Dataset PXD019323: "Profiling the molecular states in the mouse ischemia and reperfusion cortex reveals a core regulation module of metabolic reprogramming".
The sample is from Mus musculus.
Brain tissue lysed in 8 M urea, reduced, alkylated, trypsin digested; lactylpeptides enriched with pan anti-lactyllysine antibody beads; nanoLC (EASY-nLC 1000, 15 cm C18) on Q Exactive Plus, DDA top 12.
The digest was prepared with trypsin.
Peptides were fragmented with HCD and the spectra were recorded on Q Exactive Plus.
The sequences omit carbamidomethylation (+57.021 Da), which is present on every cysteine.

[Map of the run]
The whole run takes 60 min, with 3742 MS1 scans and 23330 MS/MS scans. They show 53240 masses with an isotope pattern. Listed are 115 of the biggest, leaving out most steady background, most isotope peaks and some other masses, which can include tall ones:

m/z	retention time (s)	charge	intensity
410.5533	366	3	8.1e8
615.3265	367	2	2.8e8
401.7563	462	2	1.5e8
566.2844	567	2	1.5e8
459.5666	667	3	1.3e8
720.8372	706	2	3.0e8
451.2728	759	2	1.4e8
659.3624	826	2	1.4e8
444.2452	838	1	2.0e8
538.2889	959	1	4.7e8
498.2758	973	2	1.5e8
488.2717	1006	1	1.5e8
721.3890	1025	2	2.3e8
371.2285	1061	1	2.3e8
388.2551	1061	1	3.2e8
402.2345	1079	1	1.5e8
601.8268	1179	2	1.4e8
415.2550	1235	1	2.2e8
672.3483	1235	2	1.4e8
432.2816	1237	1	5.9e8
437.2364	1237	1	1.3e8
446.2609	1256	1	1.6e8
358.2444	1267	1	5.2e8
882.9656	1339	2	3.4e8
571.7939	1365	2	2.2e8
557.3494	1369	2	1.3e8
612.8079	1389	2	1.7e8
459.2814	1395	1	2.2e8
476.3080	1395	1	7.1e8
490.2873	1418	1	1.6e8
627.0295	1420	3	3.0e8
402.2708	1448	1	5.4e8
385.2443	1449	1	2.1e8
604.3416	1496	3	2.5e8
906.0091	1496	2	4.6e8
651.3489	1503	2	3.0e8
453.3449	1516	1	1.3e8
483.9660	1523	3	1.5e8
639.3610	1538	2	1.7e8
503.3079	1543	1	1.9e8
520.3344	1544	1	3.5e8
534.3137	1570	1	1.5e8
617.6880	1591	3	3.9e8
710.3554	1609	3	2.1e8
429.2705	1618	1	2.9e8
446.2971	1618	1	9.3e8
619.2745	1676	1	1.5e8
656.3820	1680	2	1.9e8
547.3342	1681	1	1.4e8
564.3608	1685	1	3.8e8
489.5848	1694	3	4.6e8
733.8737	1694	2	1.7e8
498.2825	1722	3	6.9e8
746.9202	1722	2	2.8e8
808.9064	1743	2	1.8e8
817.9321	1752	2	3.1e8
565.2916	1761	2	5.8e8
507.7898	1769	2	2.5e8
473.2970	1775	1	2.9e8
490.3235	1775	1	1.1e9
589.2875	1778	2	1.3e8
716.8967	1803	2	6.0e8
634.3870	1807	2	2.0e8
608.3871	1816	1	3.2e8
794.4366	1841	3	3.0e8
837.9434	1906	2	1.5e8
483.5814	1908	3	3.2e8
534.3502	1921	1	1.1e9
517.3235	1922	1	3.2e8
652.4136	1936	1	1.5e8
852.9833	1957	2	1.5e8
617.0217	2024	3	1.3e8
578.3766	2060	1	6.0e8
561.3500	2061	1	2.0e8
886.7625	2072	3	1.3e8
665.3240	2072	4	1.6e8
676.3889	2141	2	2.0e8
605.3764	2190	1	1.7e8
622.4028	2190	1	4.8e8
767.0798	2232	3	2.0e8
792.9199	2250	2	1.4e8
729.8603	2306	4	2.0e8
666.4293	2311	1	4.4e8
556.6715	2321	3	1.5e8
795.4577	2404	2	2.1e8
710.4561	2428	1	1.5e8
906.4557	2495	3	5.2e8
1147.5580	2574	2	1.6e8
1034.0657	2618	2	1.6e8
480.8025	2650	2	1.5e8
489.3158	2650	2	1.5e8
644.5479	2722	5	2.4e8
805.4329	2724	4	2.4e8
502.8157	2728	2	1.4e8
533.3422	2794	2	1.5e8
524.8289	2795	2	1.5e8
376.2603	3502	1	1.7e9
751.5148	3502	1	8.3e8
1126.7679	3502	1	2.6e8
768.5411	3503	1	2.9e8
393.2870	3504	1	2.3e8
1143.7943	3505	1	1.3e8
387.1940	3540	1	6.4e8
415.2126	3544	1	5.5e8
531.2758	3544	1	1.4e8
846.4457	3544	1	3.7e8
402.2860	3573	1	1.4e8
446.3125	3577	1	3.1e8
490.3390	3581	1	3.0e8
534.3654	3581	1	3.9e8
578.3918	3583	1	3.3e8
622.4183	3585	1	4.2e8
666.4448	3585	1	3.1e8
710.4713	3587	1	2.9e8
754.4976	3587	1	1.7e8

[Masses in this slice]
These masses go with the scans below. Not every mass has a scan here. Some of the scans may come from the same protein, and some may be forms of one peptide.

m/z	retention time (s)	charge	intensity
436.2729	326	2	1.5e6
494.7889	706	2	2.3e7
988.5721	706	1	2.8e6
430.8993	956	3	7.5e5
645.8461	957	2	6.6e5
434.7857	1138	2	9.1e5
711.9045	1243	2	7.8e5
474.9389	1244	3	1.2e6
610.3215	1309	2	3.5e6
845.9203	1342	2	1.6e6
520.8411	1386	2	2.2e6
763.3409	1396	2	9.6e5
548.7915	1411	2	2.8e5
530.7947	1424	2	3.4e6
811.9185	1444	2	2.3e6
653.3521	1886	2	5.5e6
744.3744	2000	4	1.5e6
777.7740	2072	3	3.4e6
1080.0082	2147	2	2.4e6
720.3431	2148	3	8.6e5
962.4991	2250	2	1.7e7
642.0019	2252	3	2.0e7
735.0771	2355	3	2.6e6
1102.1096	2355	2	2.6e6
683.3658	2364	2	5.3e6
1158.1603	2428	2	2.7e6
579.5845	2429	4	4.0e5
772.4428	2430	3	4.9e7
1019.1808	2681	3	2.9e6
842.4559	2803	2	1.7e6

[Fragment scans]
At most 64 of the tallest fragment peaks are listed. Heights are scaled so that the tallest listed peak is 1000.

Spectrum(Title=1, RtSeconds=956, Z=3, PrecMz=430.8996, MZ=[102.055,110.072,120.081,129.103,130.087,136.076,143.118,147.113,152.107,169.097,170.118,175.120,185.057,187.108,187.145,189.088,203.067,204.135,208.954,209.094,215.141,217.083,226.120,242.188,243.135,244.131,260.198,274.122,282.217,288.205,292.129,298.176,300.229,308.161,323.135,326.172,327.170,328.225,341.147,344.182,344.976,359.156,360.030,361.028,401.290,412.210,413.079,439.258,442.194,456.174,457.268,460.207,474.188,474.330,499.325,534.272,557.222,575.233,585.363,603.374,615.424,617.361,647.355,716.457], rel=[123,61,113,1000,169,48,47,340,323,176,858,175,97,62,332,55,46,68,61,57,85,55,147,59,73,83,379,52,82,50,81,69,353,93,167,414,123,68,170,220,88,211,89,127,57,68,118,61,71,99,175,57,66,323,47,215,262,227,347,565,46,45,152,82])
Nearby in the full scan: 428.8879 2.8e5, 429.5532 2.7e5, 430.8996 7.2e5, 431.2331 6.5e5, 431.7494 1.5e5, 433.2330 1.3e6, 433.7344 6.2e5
Fragment assignments:
imm. E 102.06
y1-H2O 129.10
y1-NH3 130.09
y1 147.11
a2 203.07
y2-H2O 242.19
y2 260.20
int(TIE-H2O) 326.17
b3-H2O 341.15
int(TIE) 344.18
b3 359.16
int(IEK[+86.0368]-H2O) 439.26
b4-H2O 456.17
int(IEK[+86.0368]) 457.27
int(DKDT) 460.21
b4 474.19
y3 474.33
b5-H2O 557.22
b5 575.23
y4-H2O 585.36
y4 603.37
y5 716.46
Likeliest peptide: DDKDTIEK[+86.0368]LK (prob. 0.90)

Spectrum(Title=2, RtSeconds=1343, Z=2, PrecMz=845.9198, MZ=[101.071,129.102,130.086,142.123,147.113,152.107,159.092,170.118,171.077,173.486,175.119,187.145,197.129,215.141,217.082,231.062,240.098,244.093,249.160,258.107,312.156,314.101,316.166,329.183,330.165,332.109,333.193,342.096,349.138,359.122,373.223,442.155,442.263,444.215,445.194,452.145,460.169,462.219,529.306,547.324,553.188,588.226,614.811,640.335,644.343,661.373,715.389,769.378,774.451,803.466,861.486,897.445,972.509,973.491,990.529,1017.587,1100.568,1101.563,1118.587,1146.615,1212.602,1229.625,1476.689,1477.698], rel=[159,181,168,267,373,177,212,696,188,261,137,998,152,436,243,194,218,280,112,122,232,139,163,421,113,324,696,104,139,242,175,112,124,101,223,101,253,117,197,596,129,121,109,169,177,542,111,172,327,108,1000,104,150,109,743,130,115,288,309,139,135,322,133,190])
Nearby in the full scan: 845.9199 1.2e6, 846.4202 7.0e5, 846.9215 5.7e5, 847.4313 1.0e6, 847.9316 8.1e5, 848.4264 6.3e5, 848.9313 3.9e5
Fragment assignments:
imm. Q 101.07
y1-H2O 129.10
y1-NH3 130.09
y1 147.11
imm. W 159.09
a2 187.15
b2-H2O 197.13
b2 215.14
int(TD) 217.08
int(DD) 231.06
int(QE-H2O) 240.10
int(DQ) 244.09
int(QE) 258.11
b3-H2O 312.16
int(TDD-H2O) 314.10
y2-NH3 316.17
int(NK[+86.0368]) 329.18
b3 330.17
int(TDD) 332.11
y2 333.19
int(DDQ) 359.12
b4 445.19
int(TDDQ) 460.17
y3 547.32
y4-NH3 644.34
y4 661.37
y5 774.45
y6 861.49
y7-H2O 972.51
y7 990.53
y8-H2O 1100.57
y8-NH3 1101.56
y8 1118.59
y9-NH3 1229.63
y11 1476.69
y11 iso1 1477.70
Likeliest peptide: ITDDQQESLNK[+86.0368]WK (prob. 0.90)

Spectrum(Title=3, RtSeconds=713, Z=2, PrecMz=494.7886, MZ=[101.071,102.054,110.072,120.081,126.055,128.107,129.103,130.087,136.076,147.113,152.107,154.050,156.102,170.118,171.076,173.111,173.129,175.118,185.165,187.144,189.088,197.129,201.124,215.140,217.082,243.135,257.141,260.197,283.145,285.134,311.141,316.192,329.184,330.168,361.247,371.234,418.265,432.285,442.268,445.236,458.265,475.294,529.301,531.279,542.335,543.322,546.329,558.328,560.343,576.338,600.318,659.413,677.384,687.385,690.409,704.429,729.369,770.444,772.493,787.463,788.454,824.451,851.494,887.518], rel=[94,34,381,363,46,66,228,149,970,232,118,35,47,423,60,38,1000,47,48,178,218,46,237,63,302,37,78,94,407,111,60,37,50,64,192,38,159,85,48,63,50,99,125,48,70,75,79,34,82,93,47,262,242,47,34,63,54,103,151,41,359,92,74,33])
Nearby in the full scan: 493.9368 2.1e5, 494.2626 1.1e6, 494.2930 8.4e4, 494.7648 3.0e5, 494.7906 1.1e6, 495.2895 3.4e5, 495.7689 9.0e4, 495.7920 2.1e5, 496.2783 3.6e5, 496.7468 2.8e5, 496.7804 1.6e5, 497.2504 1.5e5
Fragment assignments:
imm. Q 101.07
imm. E 102.05
y1-H2O 129.10
y1-NH3 130.09
y1 147.11
a2 173.13
b2 201.12
b3 330.17
y2 361.25
y3 418.27
y4-NH3 529.30
y4 546.33
y5 659.41
y6-H2O 770.44
y6 788.45
b7-H2O 824.45
y7 887.52
Likeliest peptide: TVELQGK[+86.0368]K (prob. 0.90)

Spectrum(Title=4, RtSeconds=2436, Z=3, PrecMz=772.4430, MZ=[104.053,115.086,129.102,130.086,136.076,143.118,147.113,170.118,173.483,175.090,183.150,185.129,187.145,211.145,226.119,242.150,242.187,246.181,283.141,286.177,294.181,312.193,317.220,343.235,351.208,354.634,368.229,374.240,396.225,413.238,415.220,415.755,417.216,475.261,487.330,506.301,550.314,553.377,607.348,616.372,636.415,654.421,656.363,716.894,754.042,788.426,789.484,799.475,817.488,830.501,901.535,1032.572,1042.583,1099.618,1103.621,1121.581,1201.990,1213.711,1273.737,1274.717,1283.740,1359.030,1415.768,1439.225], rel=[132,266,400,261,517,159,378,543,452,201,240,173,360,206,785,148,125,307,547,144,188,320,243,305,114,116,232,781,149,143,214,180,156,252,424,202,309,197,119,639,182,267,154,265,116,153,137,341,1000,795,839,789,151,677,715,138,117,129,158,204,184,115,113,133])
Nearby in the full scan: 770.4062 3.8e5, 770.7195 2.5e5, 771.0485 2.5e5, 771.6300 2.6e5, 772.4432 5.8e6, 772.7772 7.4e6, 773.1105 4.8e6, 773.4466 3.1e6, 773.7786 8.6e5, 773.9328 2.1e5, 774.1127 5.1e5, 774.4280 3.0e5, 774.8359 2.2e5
Fragment assignments:
imm. M 104.05
y1-H2O 129.10
y1-NH3 130.09
imm. Y 136.08
y1 147.11
int(PI-CO) 183.15
int(LA) 185.13
int(PI) 211.15
int(PQ) 226.12
int(GLA) 242.15
b2 242.19
y2 246.18
int(PQG) 283.14
int(AK[+86.0368]) 286.18
int(LTP-H2O) 294.18
int(LTP) 312.19
y3 317.22
b3 343.24
y4 374.24
int(PQGL) 396.23
int(TPIT) 413.24
int(AK[+86.0368]E) 415.22
y7++ 415.76
int(MAK[+86.0368]) 417.22
y5 487.33
b10++ 550.31
b5 553.38
y6 616.37
b6-H2O 636.42
b6 654.42
b7-H2O 799.48
b7 817.49
y7 830.50
y8 901.54
y9 1032.57
b9 1042.58
b10 1099.62
y10 1103.62
y12 1273.74
b12 1283.74
Likeliest peptide: KLTPITYPQGLAMAK[+86.0368]EIGAVK (prob. 0.90)

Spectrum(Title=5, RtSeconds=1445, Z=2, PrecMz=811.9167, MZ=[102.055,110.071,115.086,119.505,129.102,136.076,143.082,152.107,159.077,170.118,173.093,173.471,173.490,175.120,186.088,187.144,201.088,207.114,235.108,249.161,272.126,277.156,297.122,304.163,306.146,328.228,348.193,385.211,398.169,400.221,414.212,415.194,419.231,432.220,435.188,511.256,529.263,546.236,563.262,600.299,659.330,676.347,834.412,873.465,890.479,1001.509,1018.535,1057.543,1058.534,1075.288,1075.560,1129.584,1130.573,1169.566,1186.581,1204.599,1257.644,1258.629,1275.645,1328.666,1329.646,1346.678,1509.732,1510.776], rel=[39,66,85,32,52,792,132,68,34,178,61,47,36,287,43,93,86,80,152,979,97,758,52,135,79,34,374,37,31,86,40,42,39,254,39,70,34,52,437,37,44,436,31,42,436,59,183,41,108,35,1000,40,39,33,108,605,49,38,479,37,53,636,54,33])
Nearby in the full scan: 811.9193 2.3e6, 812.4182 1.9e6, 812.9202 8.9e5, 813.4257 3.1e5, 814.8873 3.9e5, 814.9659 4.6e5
Fragment assignments:
imm. E 102.06
int(AA-CO) 115.09
imm. Y 136.08
int(AA) 143.08
int(AE-CO) 173.09
y1 175.12
int(GQ) 186.09
int(AE) 201.09
int(YA-CO) 207.11
int(YA) 235.11
a2 249.16
int(AAE) 272.13
b2 277.16
y2 304.16
int(YAA) 306.15
b3 348.19
int(GQK[+86.0368]) 400.22
y3-H2O 414.21
y3-NH3 415.19
b4 419.23
y3 432.22
int(YAAE) 435.19
int(EGQK[+86.0368]) 529.26
y4-NH3 546.24
y4 563.26
y5 676.35
y6 890.48
y7-NH3 1001.51
y7 1018.54
y8-H2O 1057.54
y8-NH3 1058.53
y8 1075.56
y9 1204.60
y10 1275.65
y11-H2O 1328.67
y11-NH3 1329.65
y11 1346.68
y12 1509.73
Likeliest peptide: LYAAEGQK[+86.0368]LMQER (prob. 0.90)

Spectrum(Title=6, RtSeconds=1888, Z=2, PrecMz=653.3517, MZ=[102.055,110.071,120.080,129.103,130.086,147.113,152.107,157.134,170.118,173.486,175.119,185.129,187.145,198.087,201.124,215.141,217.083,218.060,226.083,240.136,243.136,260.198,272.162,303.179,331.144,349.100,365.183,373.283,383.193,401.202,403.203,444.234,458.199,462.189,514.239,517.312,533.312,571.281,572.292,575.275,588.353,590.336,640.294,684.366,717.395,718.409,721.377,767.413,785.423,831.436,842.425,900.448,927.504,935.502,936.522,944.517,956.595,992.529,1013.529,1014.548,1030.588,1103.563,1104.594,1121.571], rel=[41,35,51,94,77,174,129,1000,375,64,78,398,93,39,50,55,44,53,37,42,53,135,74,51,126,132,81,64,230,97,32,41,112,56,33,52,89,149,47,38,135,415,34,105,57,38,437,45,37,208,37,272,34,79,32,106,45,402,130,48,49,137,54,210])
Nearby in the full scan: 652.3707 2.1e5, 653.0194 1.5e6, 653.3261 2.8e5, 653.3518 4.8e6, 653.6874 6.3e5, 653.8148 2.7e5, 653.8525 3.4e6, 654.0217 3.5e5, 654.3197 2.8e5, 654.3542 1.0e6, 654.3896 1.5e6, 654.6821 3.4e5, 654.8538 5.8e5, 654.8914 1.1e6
Fragment assignments:
imm. E 102.06
y1-H2O 129.10
y1-NH3 130.09
y1 147.11
a2 157.13
b2 185.13
int(LE-CO) 215.14
int(GC) 218.06
int(LE) 243.14
y2 260.20
int(GK[+86.0368]) 272.16
int(GCL) 331.14
int(MGC) 349.10
y3 373.28
int(EGK[+86.0368]-H2O) 383.19
int(EGK[+86.0368]) 401.20
int(GK[+86.0368]M) 403.20
y4 533.31
y5 590.34
y6 721.38
y7 935.50
y8 992.53
y9-H2O 1103.56
y9 1121.57
Likeliest peptide: ALEGK[+86.0368]MGCLLK (prob. 0.90)

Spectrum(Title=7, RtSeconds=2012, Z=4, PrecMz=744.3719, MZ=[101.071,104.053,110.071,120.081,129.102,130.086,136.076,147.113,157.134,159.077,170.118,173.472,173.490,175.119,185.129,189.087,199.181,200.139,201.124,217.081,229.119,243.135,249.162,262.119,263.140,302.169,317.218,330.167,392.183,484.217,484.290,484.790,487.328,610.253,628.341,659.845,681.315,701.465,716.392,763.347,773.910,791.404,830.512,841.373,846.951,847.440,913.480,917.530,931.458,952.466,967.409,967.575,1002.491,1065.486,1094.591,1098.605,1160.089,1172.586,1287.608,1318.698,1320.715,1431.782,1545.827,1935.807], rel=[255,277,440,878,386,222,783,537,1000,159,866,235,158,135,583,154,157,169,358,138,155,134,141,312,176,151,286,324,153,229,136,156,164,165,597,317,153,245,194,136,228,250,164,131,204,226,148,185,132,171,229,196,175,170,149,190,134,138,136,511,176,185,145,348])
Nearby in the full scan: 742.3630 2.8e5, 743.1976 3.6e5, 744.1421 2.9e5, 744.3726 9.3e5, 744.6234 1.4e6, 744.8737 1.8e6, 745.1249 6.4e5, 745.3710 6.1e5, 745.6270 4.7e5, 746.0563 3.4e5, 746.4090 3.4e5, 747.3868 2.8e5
Fragment assignments:
imm. Q 101.07
imm. M 104.05
imm. H 110.07
imm. F 120.08
y1-H2O 129.10
y1-NH3 130.09
imm. Y 136.08
y1 147.11
a2 157.13
int(AS) 159.08
b2 185.13
int(FN) 262.12
y3 317.22
y8++ 484.29
y8++ iso1 484.79
y5 487.33
y11++ 659.85
y6 701.47
y12++ 716.39
b14-H2O++ 763.35
y7 830.51
y14++ 846.95
b9 952.47
y8 967.58
y9 1098.61
y22++ 1287.61
y11 1318.70
y12 1431.78
y13 1545.83
Likeliest peptide: LASEQQHSAQAMFNLGYMHEK[+86.0368]GLGIK (prob. 0.90)

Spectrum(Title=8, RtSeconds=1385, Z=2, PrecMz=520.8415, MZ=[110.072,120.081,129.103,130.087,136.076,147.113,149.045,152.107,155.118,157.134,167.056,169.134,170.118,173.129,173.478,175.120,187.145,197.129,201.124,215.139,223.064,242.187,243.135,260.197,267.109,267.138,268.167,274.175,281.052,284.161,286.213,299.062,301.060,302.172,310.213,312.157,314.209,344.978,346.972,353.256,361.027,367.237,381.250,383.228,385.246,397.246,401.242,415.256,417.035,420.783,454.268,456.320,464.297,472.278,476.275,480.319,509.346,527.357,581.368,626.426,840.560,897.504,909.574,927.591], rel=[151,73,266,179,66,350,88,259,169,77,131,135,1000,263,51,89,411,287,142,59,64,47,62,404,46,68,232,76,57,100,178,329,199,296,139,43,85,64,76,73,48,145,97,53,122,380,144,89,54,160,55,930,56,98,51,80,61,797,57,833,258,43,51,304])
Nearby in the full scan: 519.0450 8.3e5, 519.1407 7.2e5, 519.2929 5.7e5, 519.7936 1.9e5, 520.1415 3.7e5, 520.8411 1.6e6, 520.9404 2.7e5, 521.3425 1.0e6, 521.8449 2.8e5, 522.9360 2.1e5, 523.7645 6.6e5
Fragment assignments:
y1-H2O 129.10
y1-NH3 130.09
y1 147.11
int(PV-CO) 169.13
a2 173.13
int(PV) 197.13
b2 201.12
y2-H2O 242.19
y2 260.20
int(VAP) 268.17
int(SK[+86.0368]-CO) 274.18
int(SK[+86.0368]-H2O) 284.16
int(K[+86.0368]V-CO) 286.21
int(SK[+86.0368]) 302.17
int(PVI) 310.21
int(K[+86.0368]V) 314.21
int(VAPV) 367.24
int(APVI) 381.25
int(SK[+86.0368]V-H2O) 383.23
int(K[+86.0368]VA) 385.25
b3-H2O 397.25
int(SK[+86.0368]V) 401.24
b3 415.26
y7++ 420.78
y4 456.32
y8++ 464.30
int(SK[+86.0368]VA) 472.28
y5 527.36
y6 626.43
y7 840.56
y8-H2O 909.57
y8 927.59
Likeliest peptide: LSK[+86.0368]VAPVIK (prob. 0.90)

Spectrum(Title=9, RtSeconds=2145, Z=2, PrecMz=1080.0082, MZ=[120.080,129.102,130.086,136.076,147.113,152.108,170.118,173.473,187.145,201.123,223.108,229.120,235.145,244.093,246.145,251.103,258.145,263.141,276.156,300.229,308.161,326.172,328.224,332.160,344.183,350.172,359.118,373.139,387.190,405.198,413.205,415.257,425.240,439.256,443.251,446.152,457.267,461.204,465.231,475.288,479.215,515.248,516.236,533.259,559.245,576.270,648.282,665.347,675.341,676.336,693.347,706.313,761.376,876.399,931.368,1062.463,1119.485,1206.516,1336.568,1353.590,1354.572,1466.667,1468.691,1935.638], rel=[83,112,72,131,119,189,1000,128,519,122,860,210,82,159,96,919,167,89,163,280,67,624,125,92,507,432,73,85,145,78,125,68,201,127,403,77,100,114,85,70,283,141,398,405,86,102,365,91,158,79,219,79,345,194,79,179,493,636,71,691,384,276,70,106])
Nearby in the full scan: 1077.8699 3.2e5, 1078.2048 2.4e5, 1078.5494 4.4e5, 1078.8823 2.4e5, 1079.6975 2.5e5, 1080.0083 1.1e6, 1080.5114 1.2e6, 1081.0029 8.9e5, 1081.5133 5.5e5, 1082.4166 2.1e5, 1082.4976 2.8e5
Fragment assignments:
imm. F 120.08
y1-H2O 129.10
y1-NH3 130.09
imm. Y 136.08
y1 147.11
int(VE-CO) 201.12
a2 223.11
int(VE) 229.12
int(YV-CO) 235.15
int(DQ) 244.09
b2 251.10
y2-H2O 258.15
int(YV) 263.14
y2 276.16
int(K[+86.0368]I-CO) 300.23
int(EK[+86.0368]-H2O) 326.17
int(K[+86.0368]I) 328.22
b3-H2O 332.16
int(EK[+86.0368]) 344.18
b3 350.17
int(GGED) 359.12
int(DQE) 373.14
y3-H2O 387.19
y3 405.20
int(VEK[+86.0368]-H2O) 425.24
int(EK[+86.0368]I-H2O) 439.26
int(VEK[+86.0368]) 443.25
int(EK[+86.0368]I) 457.27
b4-H2O 461.20
b4 479.22
y4-H2O 515.25
y4-NH3 516.24
y4 533.26
y5 648.28
b5-H2O 675.34
b5 693.35
y6 761.38
y7 876.40
y9 1062.46
y10 1119.49
y11 1206.52
y12-NH3 1336.57
y12 1353.59
y13 1466.67
Likeliest peptide: SYVEK[+86.0368]IFSGGEDLDQEEK (prob. 0.90)

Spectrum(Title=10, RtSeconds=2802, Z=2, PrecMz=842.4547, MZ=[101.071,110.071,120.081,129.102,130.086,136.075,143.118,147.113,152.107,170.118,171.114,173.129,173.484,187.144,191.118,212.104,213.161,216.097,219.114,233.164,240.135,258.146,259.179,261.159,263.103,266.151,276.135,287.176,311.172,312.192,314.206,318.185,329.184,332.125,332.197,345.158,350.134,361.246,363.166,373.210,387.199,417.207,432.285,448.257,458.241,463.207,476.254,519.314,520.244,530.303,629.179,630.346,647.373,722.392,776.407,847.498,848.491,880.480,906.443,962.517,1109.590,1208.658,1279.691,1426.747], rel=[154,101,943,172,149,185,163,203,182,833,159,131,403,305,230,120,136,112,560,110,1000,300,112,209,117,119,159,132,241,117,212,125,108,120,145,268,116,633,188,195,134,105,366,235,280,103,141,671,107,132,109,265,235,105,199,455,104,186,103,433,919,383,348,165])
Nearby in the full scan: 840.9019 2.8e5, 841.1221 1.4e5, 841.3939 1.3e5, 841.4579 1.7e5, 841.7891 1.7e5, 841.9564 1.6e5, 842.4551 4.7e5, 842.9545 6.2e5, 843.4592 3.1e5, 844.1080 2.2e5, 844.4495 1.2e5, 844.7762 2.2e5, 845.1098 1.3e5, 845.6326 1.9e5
Fragment assignments:
imm. Q 101.07
imm. F 120.08
y1-H2O 129.10
y1-NH3 130.09
int(AV-CO) 143.12
y1 147.11
int(AV) 171.11
int(FA-CO) 191.12
int(QS) 216.10
int(FA) 219.11
int(IF-CO) 233.16
b3-H2O 240.14
b3 258.15
int(IF) 261.16
int(FD) 263.10
int(SIQ-H2O) 311.17
int(SIQ) 329.18
int(FDS-H2O) 332.13
int(IFA) 332.20
int(FDS) 350.13
y2 361.25
int(SAK[+86.0368]) 373.21
b4-H2O 387.20
y3 432.29
a5 448.26
b5-H2O 458.24
b5 476.25
y4 519.31
y5-NH3 630.35
y5 647.37
b7 722.39
y7 847.50
b9-H2O 906.44
y8 962.52
y9 1109.59
y10 1208.66
y11 1279.69
y12 1426.75
Likeliest peptide: GSIFAVFDSIQSAK[+86.0368]K (prob. 0.90)

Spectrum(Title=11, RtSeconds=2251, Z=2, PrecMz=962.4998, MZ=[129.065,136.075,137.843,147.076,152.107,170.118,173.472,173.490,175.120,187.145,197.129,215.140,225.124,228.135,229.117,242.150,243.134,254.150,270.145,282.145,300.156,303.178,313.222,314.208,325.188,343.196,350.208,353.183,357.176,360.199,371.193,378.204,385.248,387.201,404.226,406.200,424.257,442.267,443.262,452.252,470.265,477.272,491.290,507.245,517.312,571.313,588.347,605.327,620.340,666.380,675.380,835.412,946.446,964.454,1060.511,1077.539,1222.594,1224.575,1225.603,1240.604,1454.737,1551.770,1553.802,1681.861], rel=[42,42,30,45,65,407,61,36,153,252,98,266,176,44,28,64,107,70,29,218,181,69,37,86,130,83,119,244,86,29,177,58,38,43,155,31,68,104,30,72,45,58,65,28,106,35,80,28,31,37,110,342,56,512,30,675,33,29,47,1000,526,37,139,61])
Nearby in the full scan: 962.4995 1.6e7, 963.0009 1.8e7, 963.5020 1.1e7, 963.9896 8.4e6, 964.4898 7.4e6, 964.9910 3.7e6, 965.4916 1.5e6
Fragment assignments:
int(GA) 129.07
imm. Y 136.08
y1 175.12
a2 215.14
b2-H2O 225.12
int(GAV) 228.14
int(IGA) 242.15
b2 243.13
b3-H2O 282.15
b3 300.16
y2 303.18
int(VK[+86.0368]) 314.21
a4 343.20
int(K[+86.0368]Y-CO) 350.21
b4-H2O 353.18
b4 371.19
int(K[+86.0368]Y) 378.20
int(AVK[+86.0368]) 385.25
y3-NH3 387.20
y3 404.23
int(YLE) 406.20
a5 442.27
b5-H2O 452.25
b5 470.27
int(VK[+86.0368]Y) 477.27
int(K[+86.0368]YL) 491.29
y4 517.31
y5 588.35
b6-H2O 666.38
y6 675.38
y7 835.41
y8-H2O 946.45
y8 964.45
y9-NH3 1060.51
y9 1077.54
y10-H2O 1222.59
y10 1240.60
y11 1454.74
y12 1553.80
y14 1681.86
Likeliest peptide: EIGAVK[+86.0368]YLECSALTQR (prob. 0.90)

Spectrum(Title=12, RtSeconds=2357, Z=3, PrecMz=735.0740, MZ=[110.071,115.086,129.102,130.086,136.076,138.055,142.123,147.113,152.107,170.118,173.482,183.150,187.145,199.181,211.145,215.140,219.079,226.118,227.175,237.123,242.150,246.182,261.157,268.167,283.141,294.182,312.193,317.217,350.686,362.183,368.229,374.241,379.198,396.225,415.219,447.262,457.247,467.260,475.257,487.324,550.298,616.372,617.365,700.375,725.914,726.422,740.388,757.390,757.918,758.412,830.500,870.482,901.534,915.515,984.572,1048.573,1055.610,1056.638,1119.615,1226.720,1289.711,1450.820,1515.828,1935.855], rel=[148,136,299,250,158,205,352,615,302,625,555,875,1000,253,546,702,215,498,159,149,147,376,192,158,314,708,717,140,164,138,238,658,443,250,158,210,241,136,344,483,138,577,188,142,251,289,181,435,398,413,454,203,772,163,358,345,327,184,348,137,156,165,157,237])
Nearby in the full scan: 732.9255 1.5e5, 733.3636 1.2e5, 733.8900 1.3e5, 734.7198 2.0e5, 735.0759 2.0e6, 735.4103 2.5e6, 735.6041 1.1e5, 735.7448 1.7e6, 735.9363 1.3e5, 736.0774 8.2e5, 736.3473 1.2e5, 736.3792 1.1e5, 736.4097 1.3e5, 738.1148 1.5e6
Compared with scan 4, this peptide measures about 112.11 Da lighter. The peaks in common include scan 4's y1, y2, y3, y4, y5, y6, y7 and y8.
Fragment assignments:
y1-H2O 129.10
y1-NH3 130.09
imm. Y 136.08
y1 147.11
int(PI-CO) 183.15
a2 187.15
int(PI) 211.15
b2 215.14
int(AM[+15.9949]) 219.08
int(PQ) 226.12
int(GLA) 242.15
y2 246.18
int(PQG) 283.14
b3-H2O 294.18
b3 312.19
y3 317.22
y4 374.24
int(PQGL) 396.23
int(AK[+86.0368]E) 415.22
int(PQGLA) 467.26
int(PITY) 475.26
y5 487.32
y6 616.37
y14-CH4SO++ 725.91
y14-CH4SO++ iso1 726.42
y14++ 757.92
y7 830.50
y8 901.53
y9-CH4SO 984.57
y9 1048.57
y10-CH4SO 1055.61
y10 1119.62
y12 1289.71
Likeliest peptide: LTPITYPQGLAM[+15.9949]AK[+86.0368]EIGAVK (prob. 0.90)

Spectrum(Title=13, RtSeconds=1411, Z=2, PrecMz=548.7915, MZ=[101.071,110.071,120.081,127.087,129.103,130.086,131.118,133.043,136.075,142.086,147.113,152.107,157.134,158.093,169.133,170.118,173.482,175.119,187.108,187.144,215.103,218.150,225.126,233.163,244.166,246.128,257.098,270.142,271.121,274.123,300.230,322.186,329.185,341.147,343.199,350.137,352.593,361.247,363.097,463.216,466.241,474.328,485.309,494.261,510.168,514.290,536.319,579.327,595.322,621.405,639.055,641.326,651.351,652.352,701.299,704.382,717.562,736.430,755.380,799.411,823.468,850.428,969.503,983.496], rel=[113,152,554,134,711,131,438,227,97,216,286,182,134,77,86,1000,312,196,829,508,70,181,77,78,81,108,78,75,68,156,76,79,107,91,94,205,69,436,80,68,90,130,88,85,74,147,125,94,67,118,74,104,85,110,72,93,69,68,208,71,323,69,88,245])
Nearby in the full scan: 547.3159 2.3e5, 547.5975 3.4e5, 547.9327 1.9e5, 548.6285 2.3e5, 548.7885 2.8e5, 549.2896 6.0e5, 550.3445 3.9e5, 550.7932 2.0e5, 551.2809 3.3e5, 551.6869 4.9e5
Fragment assignments:
imm. F 120.08
y1-H2O 129.10
y1-NH3 130.09
imm. C(cam) 133.04
y1 147.11
a2 246.13
b2 274.12
int(SDF) 350.14
y2 361.25
int(CSD) 363.10
y3 474.33
int(CSDF) 510.17
y4 621.41
y5 736.43
y6 823.47
y7 983.50
Likeliest peptide: LCSDFLK[+86.0368]K (prob. 0.90)

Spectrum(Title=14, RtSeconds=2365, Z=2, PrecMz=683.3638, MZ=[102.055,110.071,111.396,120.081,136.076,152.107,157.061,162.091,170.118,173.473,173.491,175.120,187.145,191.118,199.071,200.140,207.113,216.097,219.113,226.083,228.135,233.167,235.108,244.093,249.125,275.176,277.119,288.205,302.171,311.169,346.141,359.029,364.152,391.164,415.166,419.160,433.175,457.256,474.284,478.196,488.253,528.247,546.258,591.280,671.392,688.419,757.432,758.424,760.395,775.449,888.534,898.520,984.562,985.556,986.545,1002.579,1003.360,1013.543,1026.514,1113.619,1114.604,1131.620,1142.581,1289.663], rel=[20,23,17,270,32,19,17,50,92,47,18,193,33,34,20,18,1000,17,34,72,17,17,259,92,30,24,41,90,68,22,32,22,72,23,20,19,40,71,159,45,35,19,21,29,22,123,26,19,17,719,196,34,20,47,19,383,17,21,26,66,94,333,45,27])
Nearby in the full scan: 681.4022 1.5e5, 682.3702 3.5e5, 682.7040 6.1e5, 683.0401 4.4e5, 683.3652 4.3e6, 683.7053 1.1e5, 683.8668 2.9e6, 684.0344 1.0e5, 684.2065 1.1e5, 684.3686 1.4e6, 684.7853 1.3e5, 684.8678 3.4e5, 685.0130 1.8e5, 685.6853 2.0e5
Fragment assignments:
imm. E 102.06
imm. F 120.08
y1 175.12
int(NI-CO) 200.14
a2 207.11
int(EN-CO) 216.10
int(EN-H2O) 226.08
int(NI) 228.14
b2 235.11
int(EN) 244.09
int(FE-CO) 249.13
int(FE) 277.12
y2 288.21
int(SK[+86.0368]) 302.17
b3-H2O 346.14
b3 364.15
int(FEN) 391.16
y3-NH3 457.26
y3 474.28
b4 478.20
int(SK[+86.0368]W) 488.25
b5 591.28
y4-NH3 671.39
y4 688.42
y5-H2O 757.43
y5-NH3 758.42
y5 775.45
y6 888.53
y7-H2O 984.56
y7-NH3 985.56
y7 1002.58
y8-H2O 1113.62
y8 1131.62
Likeliest peptide: SFENISK[+86.0368]WLR (prob. 0.90)

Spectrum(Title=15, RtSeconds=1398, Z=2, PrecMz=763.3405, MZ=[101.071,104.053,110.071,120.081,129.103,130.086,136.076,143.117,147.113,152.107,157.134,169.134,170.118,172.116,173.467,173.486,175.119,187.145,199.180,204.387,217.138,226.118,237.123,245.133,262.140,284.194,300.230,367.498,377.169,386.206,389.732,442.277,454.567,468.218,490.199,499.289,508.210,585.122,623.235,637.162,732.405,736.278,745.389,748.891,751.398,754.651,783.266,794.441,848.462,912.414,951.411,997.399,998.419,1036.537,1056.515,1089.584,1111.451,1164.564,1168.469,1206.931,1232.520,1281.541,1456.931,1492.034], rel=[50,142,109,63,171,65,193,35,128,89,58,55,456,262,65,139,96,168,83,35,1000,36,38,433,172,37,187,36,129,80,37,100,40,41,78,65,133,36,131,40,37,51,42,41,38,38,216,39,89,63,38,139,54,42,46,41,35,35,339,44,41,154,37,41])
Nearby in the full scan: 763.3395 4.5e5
Fragment assignments:
imm. M 104.05
y1-H2O 129.10
y1-NH3 130.09
y1 147.11
a2 217.14
b2 245.13
y2 262.14
y3 377.17
int(GNK[+86.0368]) 386.21
y4-H2O 490.20
int(LGNK[+86.0368]) 499.29
y4 508.21
y5 623.24
y6 783.27
y7 997.40
y8 1111.45
y9 1168.47
y10 1281.54
Likeliest peptide: MLLGNK[+86.0368]CDMDDK (prob. 0.90)

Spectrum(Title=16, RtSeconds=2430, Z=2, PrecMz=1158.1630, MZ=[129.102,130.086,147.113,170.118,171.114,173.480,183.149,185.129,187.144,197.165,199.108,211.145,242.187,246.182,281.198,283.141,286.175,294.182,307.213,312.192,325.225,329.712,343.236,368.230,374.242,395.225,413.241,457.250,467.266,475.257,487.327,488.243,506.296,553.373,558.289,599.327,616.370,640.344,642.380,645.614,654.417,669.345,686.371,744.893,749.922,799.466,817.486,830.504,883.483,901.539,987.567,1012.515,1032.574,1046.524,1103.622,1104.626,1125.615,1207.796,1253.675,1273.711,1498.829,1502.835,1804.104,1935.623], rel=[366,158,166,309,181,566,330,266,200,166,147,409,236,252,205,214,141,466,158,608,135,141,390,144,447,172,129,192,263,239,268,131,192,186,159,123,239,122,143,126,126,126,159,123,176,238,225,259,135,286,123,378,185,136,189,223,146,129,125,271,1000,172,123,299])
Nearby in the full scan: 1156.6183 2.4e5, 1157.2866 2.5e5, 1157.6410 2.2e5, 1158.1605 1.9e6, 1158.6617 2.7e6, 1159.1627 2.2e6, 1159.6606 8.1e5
The same neutral mass as scan 4, at another charge and at about the same time. Shared peaks include scan 4's y4, y5, y6, y7, y8, y9, y10 and y12.
Fragment assignments:
y1-H2O 129.10
y1-NH3 130.09
y1 147.11
b2 242.19
y2 246.18
int(PQG) 283.14
int(LTP-H2O) 294.18
int(LTP) 312.19
b3-H2O 325.23
b3 343.24
y4 374.24
int(TPIT) 413.24
int(PQGLA) 467.27
int(PITY) 475.26
y5 487.33
b5 553.37
y6 616.37
b12++ 642.38
b6 654.42
y14++ 749.92
b7-H2O 799.47
b7 817.49
y7 830.50
y8 901.54
y9 1032.57
y10 1103.62
y10 iso1 1104.63
y12 1273.71
y14 1498.83
Likeliest peptide: KLTPITYPQGLAMAK[+86.0368]EIGAVK (prob. 0.90)

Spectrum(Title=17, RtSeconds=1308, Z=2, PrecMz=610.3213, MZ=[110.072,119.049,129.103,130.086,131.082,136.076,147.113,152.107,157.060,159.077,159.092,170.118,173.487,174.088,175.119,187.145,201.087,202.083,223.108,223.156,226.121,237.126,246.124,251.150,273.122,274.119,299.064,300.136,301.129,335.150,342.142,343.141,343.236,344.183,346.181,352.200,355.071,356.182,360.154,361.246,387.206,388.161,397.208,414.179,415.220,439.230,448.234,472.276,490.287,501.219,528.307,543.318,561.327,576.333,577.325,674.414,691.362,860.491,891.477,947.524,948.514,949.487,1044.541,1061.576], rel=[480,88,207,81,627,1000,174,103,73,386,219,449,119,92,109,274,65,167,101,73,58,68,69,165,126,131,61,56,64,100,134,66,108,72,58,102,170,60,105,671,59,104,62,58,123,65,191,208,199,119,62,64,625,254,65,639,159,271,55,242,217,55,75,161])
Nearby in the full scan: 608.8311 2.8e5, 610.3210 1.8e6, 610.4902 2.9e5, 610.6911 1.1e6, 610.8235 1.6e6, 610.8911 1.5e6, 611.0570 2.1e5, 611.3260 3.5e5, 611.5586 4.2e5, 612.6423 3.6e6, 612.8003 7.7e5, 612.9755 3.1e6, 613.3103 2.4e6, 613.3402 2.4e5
Fragment assignments:
y1-H2O 129.10
y1-NH3 130.09
a2 131.08
y1 147.11
b2 159.08
imm. W 159.09
int(NS-CO) 174.09
int(AE) 201.09
int(NS) 202.08
int(SW-CO) 246.12
b3 273.12
int(SW) 274.12
b4-H2O 342.14
y2-H2O 343.24
int(EK[+86.0368]) 344.18
b4 360.15
y2 361.25
int(SWL) 387.21
int(NSW) 388.16
int(AEK[+86.0368]-H2O) 397.21
int(AEK[+86.0368]) 415.22
y3-H2O 472.28
y3 490.29
int(LAEK[+86.0368]) 528.31
y4-H2O 543.32
y4 561.33
y5 674.41
y6 860.49
y7 947.52
y8-NH3 1044.54
y8 1061.58
Likeliest peptide: SANSWLAEK[+86.0368]K (prob. 0.90)

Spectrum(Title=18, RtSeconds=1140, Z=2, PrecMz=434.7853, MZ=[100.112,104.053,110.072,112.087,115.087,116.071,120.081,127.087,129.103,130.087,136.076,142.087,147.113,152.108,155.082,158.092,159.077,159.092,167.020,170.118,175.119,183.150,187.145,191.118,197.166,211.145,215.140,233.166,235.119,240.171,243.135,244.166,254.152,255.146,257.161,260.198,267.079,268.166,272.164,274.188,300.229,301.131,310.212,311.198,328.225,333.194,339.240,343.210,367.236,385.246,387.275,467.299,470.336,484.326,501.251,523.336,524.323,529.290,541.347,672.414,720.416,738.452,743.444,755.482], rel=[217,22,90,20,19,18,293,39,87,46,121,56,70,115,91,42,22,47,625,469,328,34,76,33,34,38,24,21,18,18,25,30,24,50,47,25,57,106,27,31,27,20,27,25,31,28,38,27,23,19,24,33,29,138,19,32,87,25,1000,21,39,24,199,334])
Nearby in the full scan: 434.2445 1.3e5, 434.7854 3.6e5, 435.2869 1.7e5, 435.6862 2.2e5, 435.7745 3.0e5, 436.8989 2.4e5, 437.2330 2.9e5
Fragment assignments:
imm. R-NH3 112.09
y1-NH3 158.09
y1 175.12
y2-NH3 257.16
int(GPL) 268.17
y2 274.19
a2 300.23
b2-H2O 310.21
b2-NH3 311.20
b2 328.23
b3-H2O 367.24
b3 385.25
y3 387.28
y4-NH3 467.30
y4 484.33
y5-NH3 524.32
y5 541.35
y6-NH3 738.45
y6 755.48
Likeliest peptide: LK[+86.0368]GPLVR (prob. 0.90)

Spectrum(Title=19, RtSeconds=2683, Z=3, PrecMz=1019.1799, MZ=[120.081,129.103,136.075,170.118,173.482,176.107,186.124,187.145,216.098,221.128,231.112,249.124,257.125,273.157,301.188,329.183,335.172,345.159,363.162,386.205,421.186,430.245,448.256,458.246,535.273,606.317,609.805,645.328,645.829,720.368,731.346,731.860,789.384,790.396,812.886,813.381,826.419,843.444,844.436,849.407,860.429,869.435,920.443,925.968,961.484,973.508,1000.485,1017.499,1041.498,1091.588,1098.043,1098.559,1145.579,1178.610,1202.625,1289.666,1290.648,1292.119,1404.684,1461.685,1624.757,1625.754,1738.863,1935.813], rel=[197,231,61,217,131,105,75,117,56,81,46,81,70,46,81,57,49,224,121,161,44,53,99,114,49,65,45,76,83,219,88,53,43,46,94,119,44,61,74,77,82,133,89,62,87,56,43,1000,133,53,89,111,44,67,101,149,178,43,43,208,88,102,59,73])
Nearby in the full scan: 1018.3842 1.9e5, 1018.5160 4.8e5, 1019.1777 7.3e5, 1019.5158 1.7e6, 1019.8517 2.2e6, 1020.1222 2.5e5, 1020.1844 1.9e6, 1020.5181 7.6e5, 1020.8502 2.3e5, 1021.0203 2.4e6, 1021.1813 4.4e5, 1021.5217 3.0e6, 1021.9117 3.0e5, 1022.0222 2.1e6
Fragment assignments:
imm. F 120.08
imm. Y 136.08
int(GK) 186.12
int(TGG) 216.10
a2 221.13
b2-H2O 231.11
b2 249.12
int(SGK) 273.16
int(NK[+86.0368]-CO) 301.19
int(NK[+86.0368]) 329.18
a4 335.17
b4-H2O 345.16
b4 363.16
int(GNK[+86.0368]) 386.21
b5-H2O 458.25
y6 606.32
y14++ 645.33
y14++ iso1 645.83
y8 720.37
y16++ 731.35
y17++ 812.89
y17++ iso1 813.38
b15++ 826.42
b8-H2O 843.44
b8-NH3 844.44
y9 849.41
y18-H2O++ 860.43
y18++ 869.44
y10 920.44
y19++ 925.97
y20++ 961.48
y11-NH3 1000.49
y11 1017.50
y21++ 1041.50
y22++ 1098.04
y12 1145.58
y13 1202.63
y14 1289.67
y25++ 1290.65
y15 1404.68
y16 1461.69
y17 1624.76
y17 iso1 1625.75
Likeliest peptide: FTGGIGNK[+86.0368]LCALLYGDSGKPAEGGGSVTSR (prob. 0.90)

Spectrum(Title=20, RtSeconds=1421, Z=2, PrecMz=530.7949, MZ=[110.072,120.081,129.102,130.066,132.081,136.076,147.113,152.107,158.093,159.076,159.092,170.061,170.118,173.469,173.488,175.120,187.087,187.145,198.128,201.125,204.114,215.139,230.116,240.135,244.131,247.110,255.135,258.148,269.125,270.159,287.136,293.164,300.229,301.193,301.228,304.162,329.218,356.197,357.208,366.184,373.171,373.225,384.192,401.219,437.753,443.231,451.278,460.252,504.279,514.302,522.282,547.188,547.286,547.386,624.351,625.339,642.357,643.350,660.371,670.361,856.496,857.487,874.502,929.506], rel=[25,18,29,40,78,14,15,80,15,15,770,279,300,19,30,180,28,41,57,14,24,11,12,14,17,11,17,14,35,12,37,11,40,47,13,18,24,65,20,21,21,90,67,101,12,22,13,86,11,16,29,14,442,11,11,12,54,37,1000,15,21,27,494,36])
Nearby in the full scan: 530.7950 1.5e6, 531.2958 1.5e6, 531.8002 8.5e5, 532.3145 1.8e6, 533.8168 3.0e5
Fragment assignments:
y1-NH3 158.09
imm. W 159.09
y1 175.12
int(LS) 201.13
int(LSG-H2O) 240.14
int(SGV) 244.13
int(LSG) 258.15
y2-NH3 287.14
y2 304.16
int(SGVE) 373.17
a2 373.23
b2-NH3 384.19
b2 401.22
y7++ 437.75
y4 460.25
b3 514.30
precursor-NH3++ 522.28
y5 547.29
y6-H2O 642.36
y6 660.37
y7-H2O 856.50
y7 874.50
Likeliest peptide: WK[+86.0368]LSGVER (prob. 0.90)

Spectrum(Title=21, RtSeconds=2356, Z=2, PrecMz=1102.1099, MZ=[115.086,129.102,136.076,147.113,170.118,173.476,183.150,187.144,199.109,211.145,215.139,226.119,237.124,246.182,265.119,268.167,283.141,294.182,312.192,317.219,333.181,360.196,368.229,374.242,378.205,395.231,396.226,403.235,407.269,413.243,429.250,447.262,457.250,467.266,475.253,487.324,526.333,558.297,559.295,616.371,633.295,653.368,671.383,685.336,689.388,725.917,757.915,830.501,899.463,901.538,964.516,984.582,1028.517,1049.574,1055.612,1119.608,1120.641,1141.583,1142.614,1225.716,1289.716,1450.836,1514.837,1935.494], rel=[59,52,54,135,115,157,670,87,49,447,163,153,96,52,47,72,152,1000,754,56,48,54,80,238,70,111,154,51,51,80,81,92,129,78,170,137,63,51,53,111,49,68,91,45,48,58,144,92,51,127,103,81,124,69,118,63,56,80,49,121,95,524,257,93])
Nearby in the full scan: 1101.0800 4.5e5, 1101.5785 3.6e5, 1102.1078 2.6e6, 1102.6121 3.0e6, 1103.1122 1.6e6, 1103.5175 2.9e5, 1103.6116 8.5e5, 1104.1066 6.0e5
The same neutral mass as scan 12, at another charge and at about the same time. The peaks in common include that scan's y4, y5, y6, y7, y8, y10, y12 and y14++.
Fragment assignments:
y1-H2O 129.10
imm. Y 136.08
y1 147.11
int(PI-CO) 183.15
a2 187.14
int(TP) 199.11
int(PI) 211.15
b2 215.14
int(PQ) 226.12
int(TY-CO) 237.12
y2 246.18
int(TY) 265.12
int(PQG) 283.14
b3-H2O 294.18
b3 312.19
y3 317.22
int(ITY-H2O) 360.20
y4 374.24
int(ITY) 378.21
int(PQGL) 396.23
b4-H2O 407.27
int(TPIT) 413.24
int(PITY) 475.25
y5 487.32
y6 616.37
b6-H2O 671.38
b6 689.39
y14-CH4SO++ 725.92
y14++ 757.92
y7 830.50
y8 901.54
y10-CH4SO 1055.61
y10 1119.61
y12-CH4SO 1225.72
y12 1289.72
y14-CH4SO 1450.84
y14 1514.84
Likeliest peptide: LTPITYPQGLAM[+15.9949]AK[+86.0368]EIGAVK (prob. 0.90)

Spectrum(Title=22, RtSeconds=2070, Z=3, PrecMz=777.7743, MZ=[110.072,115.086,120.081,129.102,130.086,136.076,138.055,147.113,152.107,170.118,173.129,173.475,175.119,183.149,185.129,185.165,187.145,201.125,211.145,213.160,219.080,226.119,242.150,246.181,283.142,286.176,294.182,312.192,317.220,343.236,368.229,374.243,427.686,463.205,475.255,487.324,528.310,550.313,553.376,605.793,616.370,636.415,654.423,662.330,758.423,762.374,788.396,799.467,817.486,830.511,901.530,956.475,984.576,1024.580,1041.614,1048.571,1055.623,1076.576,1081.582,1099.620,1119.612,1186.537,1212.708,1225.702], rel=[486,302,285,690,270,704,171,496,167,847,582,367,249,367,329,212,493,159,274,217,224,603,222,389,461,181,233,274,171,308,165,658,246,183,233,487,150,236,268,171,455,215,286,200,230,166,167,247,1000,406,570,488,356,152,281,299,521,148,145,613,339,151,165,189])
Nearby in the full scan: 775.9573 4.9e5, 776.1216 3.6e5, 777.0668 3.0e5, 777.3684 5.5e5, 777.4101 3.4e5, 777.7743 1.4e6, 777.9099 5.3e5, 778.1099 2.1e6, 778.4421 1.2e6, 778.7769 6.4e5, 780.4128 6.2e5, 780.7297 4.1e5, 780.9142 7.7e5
Relative to scan 16, the neutral mass is about 15.99 Da heavier. The peaks in common include scan 16's b7, y1, y2, y4, y5, y6, y7 and y8. Moved by the same mass: scan 16's y9 to 1048.57, y10 to 1119.61.
Fragment assignments:
y1-H2O 129.10
y1-NH3 130.09
imm. Y 136.08
y1 147.11
int(PI-CO) 183.15
int(LA) 185.13
int(PI) 211.15
int(AM[+15.9949]) 219.08
int(PQ) 226.12
int(GLA) 242.15
y2 246.18
int(PQG) 283.14
int(AK[+86.0368]) 286.18
int(LTP-H2O) 294.18
int(LTP) 312.19
y3 317.22
b3 343.24
y4 374.24
int(PITY) 475.26
y5 487.32
int(AK[+86.0368]EI) 528.31
b10++ 550.31
b5 553.38
y6 616.37
b6-H2O 636.42
b6 654.42
b7-H2O 799.47
b7 817.49
y7 830.51
y8 901.53
y9-CH4SO 984.58
b9-H2O 1024.58
y9 1048.57
b10 1099.62
y10 1119.61
b11 1212.71
Likeliest peptide: KLTPITYPQGLAM[+15.9949]AK[+86.0368]EIGAVK (prob. 0.90)

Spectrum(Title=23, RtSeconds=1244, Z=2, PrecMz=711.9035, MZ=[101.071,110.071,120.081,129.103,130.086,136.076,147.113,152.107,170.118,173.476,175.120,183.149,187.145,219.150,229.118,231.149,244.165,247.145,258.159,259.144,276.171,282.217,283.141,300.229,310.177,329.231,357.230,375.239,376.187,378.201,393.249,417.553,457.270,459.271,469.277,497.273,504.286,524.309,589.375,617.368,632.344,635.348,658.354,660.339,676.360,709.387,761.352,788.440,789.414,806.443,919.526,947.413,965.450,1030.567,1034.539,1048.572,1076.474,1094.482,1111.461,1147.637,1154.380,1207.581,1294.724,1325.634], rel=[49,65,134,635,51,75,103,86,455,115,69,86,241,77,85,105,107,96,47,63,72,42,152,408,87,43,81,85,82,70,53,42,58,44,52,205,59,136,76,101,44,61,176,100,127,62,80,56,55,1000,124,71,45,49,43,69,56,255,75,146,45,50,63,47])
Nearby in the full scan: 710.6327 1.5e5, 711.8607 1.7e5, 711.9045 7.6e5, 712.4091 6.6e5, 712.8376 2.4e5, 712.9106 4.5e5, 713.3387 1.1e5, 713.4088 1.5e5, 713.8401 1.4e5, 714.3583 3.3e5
Fragment assignments:
imm. Q 101.07
imm. F 120.08
y1-H2O 129.10
y1-NH3 130.09
imm. Y 136.08
y1 147.11
b2-H2O 258.16
b2-NH3 259.14
b2 276.17
int(PGQ) 283.14
y2 310.18
b3-H2O 357.23
b3 375.24
int(FVE) 376.19
int(PGQK[+86.0368]) 497.27
b4 504.29
y3 524.31
a5 589.38
b5 617.37
y4-NH3 635.35
int(PGQK[+86.0368]Y) 660.34
y5 709.39
y6-NH3 789.41
y6 806.44
y7 919.53
y8-H2O 1030.57
y8 1048.57
y9 1147.64
Likeliest peptide: KFVEIPGQK[+86.0368]YK (prob. 0.90)

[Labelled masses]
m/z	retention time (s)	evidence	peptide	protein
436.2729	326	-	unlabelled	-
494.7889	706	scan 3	TVELQGK[+86.0368]K	Rab10
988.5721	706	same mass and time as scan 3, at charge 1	TVELQGK[+86.0368]K	Rab10
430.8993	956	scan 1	DDKDTIEK[+86.0368]LK	Rac1 (or a close relative)
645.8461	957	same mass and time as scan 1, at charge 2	DDKDTIEK[+86.0368]LK	Rac1 (or a close relative)
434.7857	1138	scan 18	LK[+86.0368]GPLVR	Kiaa0513
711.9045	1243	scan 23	KFVEIPGQK[+86.0368]YK	Ssb
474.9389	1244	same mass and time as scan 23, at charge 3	KFVEIPGQK[+86.0368]YK	Ssb
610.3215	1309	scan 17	SANSWLAEK[+86.0368]K	Kiaa0513
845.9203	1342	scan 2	ITDDQQESLNK[+86.0368]WK	Ssb
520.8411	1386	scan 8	LSK[+86.0368]VAPVIK	Gad2
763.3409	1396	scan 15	MLLGNK[+86.0368]CDMDDK	Rab10
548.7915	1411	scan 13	LCSDFLK[+86.0368]K	Kiaa0513
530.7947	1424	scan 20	WK[+86.0368]LSGVER	Gad2
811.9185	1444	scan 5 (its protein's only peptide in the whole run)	LYAAEGQK[+86.0368]LMQER	Cul4b (rests on one peptide)
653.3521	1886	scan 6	ALEGK[+86.0368]MGCLLK	Ssb
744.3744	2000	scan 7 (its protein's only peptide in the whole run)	LASEQQHSAQAMFNLGYMHEK[+86.0368]GLGIK	Sel1l (rests on one peptide)
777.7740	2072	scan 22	KLTPITYPQGLAM[+15.9949]AK[+86.0368]EIGAVK	Rac1
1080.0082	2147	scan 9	SYVEK[+86.0368]IFSGGEDLDQEEK	Kiaa0513
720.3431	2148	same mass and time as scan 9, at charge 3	SYVEK[+86.0368]IFSGGEDLDQEEK	Kiaa0513
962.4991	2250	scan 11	EIGAVK[+86.0368]YLECSALTQR	Rac1
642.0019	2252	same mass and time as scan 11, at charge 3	EIGAVK[+86.0368]YLECSALTQR	Rac1
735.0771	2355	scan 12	LTPITYPQGLAM[+15.9949]AK[+86.0368]EIGAVK	Rac1
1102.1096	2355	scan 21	LTPITYPQGLAM[+15.9949]AK[+86.0368]EIGAVK	Rac1
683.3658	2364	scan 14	SFENISK[+86.0368]WLR	Rab10
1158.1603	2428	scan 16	KLTPITYPQGLAMAK[+86.0368]EIGAVK	Rac1
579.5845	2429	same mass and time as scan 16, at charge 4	KLTPITYPQGLAMAK[+86.0368]EIGAVK	Rac1
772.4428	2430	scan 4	KLTPITYPQGLAMAK[+86.0368]EIGAVK	Rac1
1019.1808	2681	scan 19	FTGGIGNK[+86.0368]LCALLYGDSGKPAEGGGSVTSR	Gad2
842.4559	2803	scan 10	GSIFAVFDSIQSAK[+86.0368]K	Ssb

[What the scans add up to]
- Scans 1, 4, 11, 12, 16, 21 and 22: 4 peptides of Ras-related C3 botulinum toxin substrate 1 (Rac1, P63001). These scans cover residues 121-130 and 133-163 of its 192 residues. 1 of the peptides could also come from a close relative.
- Scans 2, 6, 10 and 23: 4 peptides of Lupus La protein homolog (Ssb, P32067). These scans cover residues 152-176, 224-234 and 317-329 of its 415 residues.
- Scans 3, 14 and 15: 3 peptides of Ras-related protein Rab-10 (Rab10, P61027). These scans cover residues 50-57, 96-105 and 118-129 of its 200 residues.
- Scans 8, 19 and 20: 3 peptides of Glutamate decarboxylase 2 (Gad2, P48320). These scans cover residues 36-65, 379-386 and 526-534 of its 585 residues.
- Scans 9, 13, 17 and 18: 4 peptides of Uncharacterized protein KIAA0513 (Kiaa0513, Q8R0A7). These scans cover residues 101-118, 215-224, 248-254 and 375-382 of its 407 residues.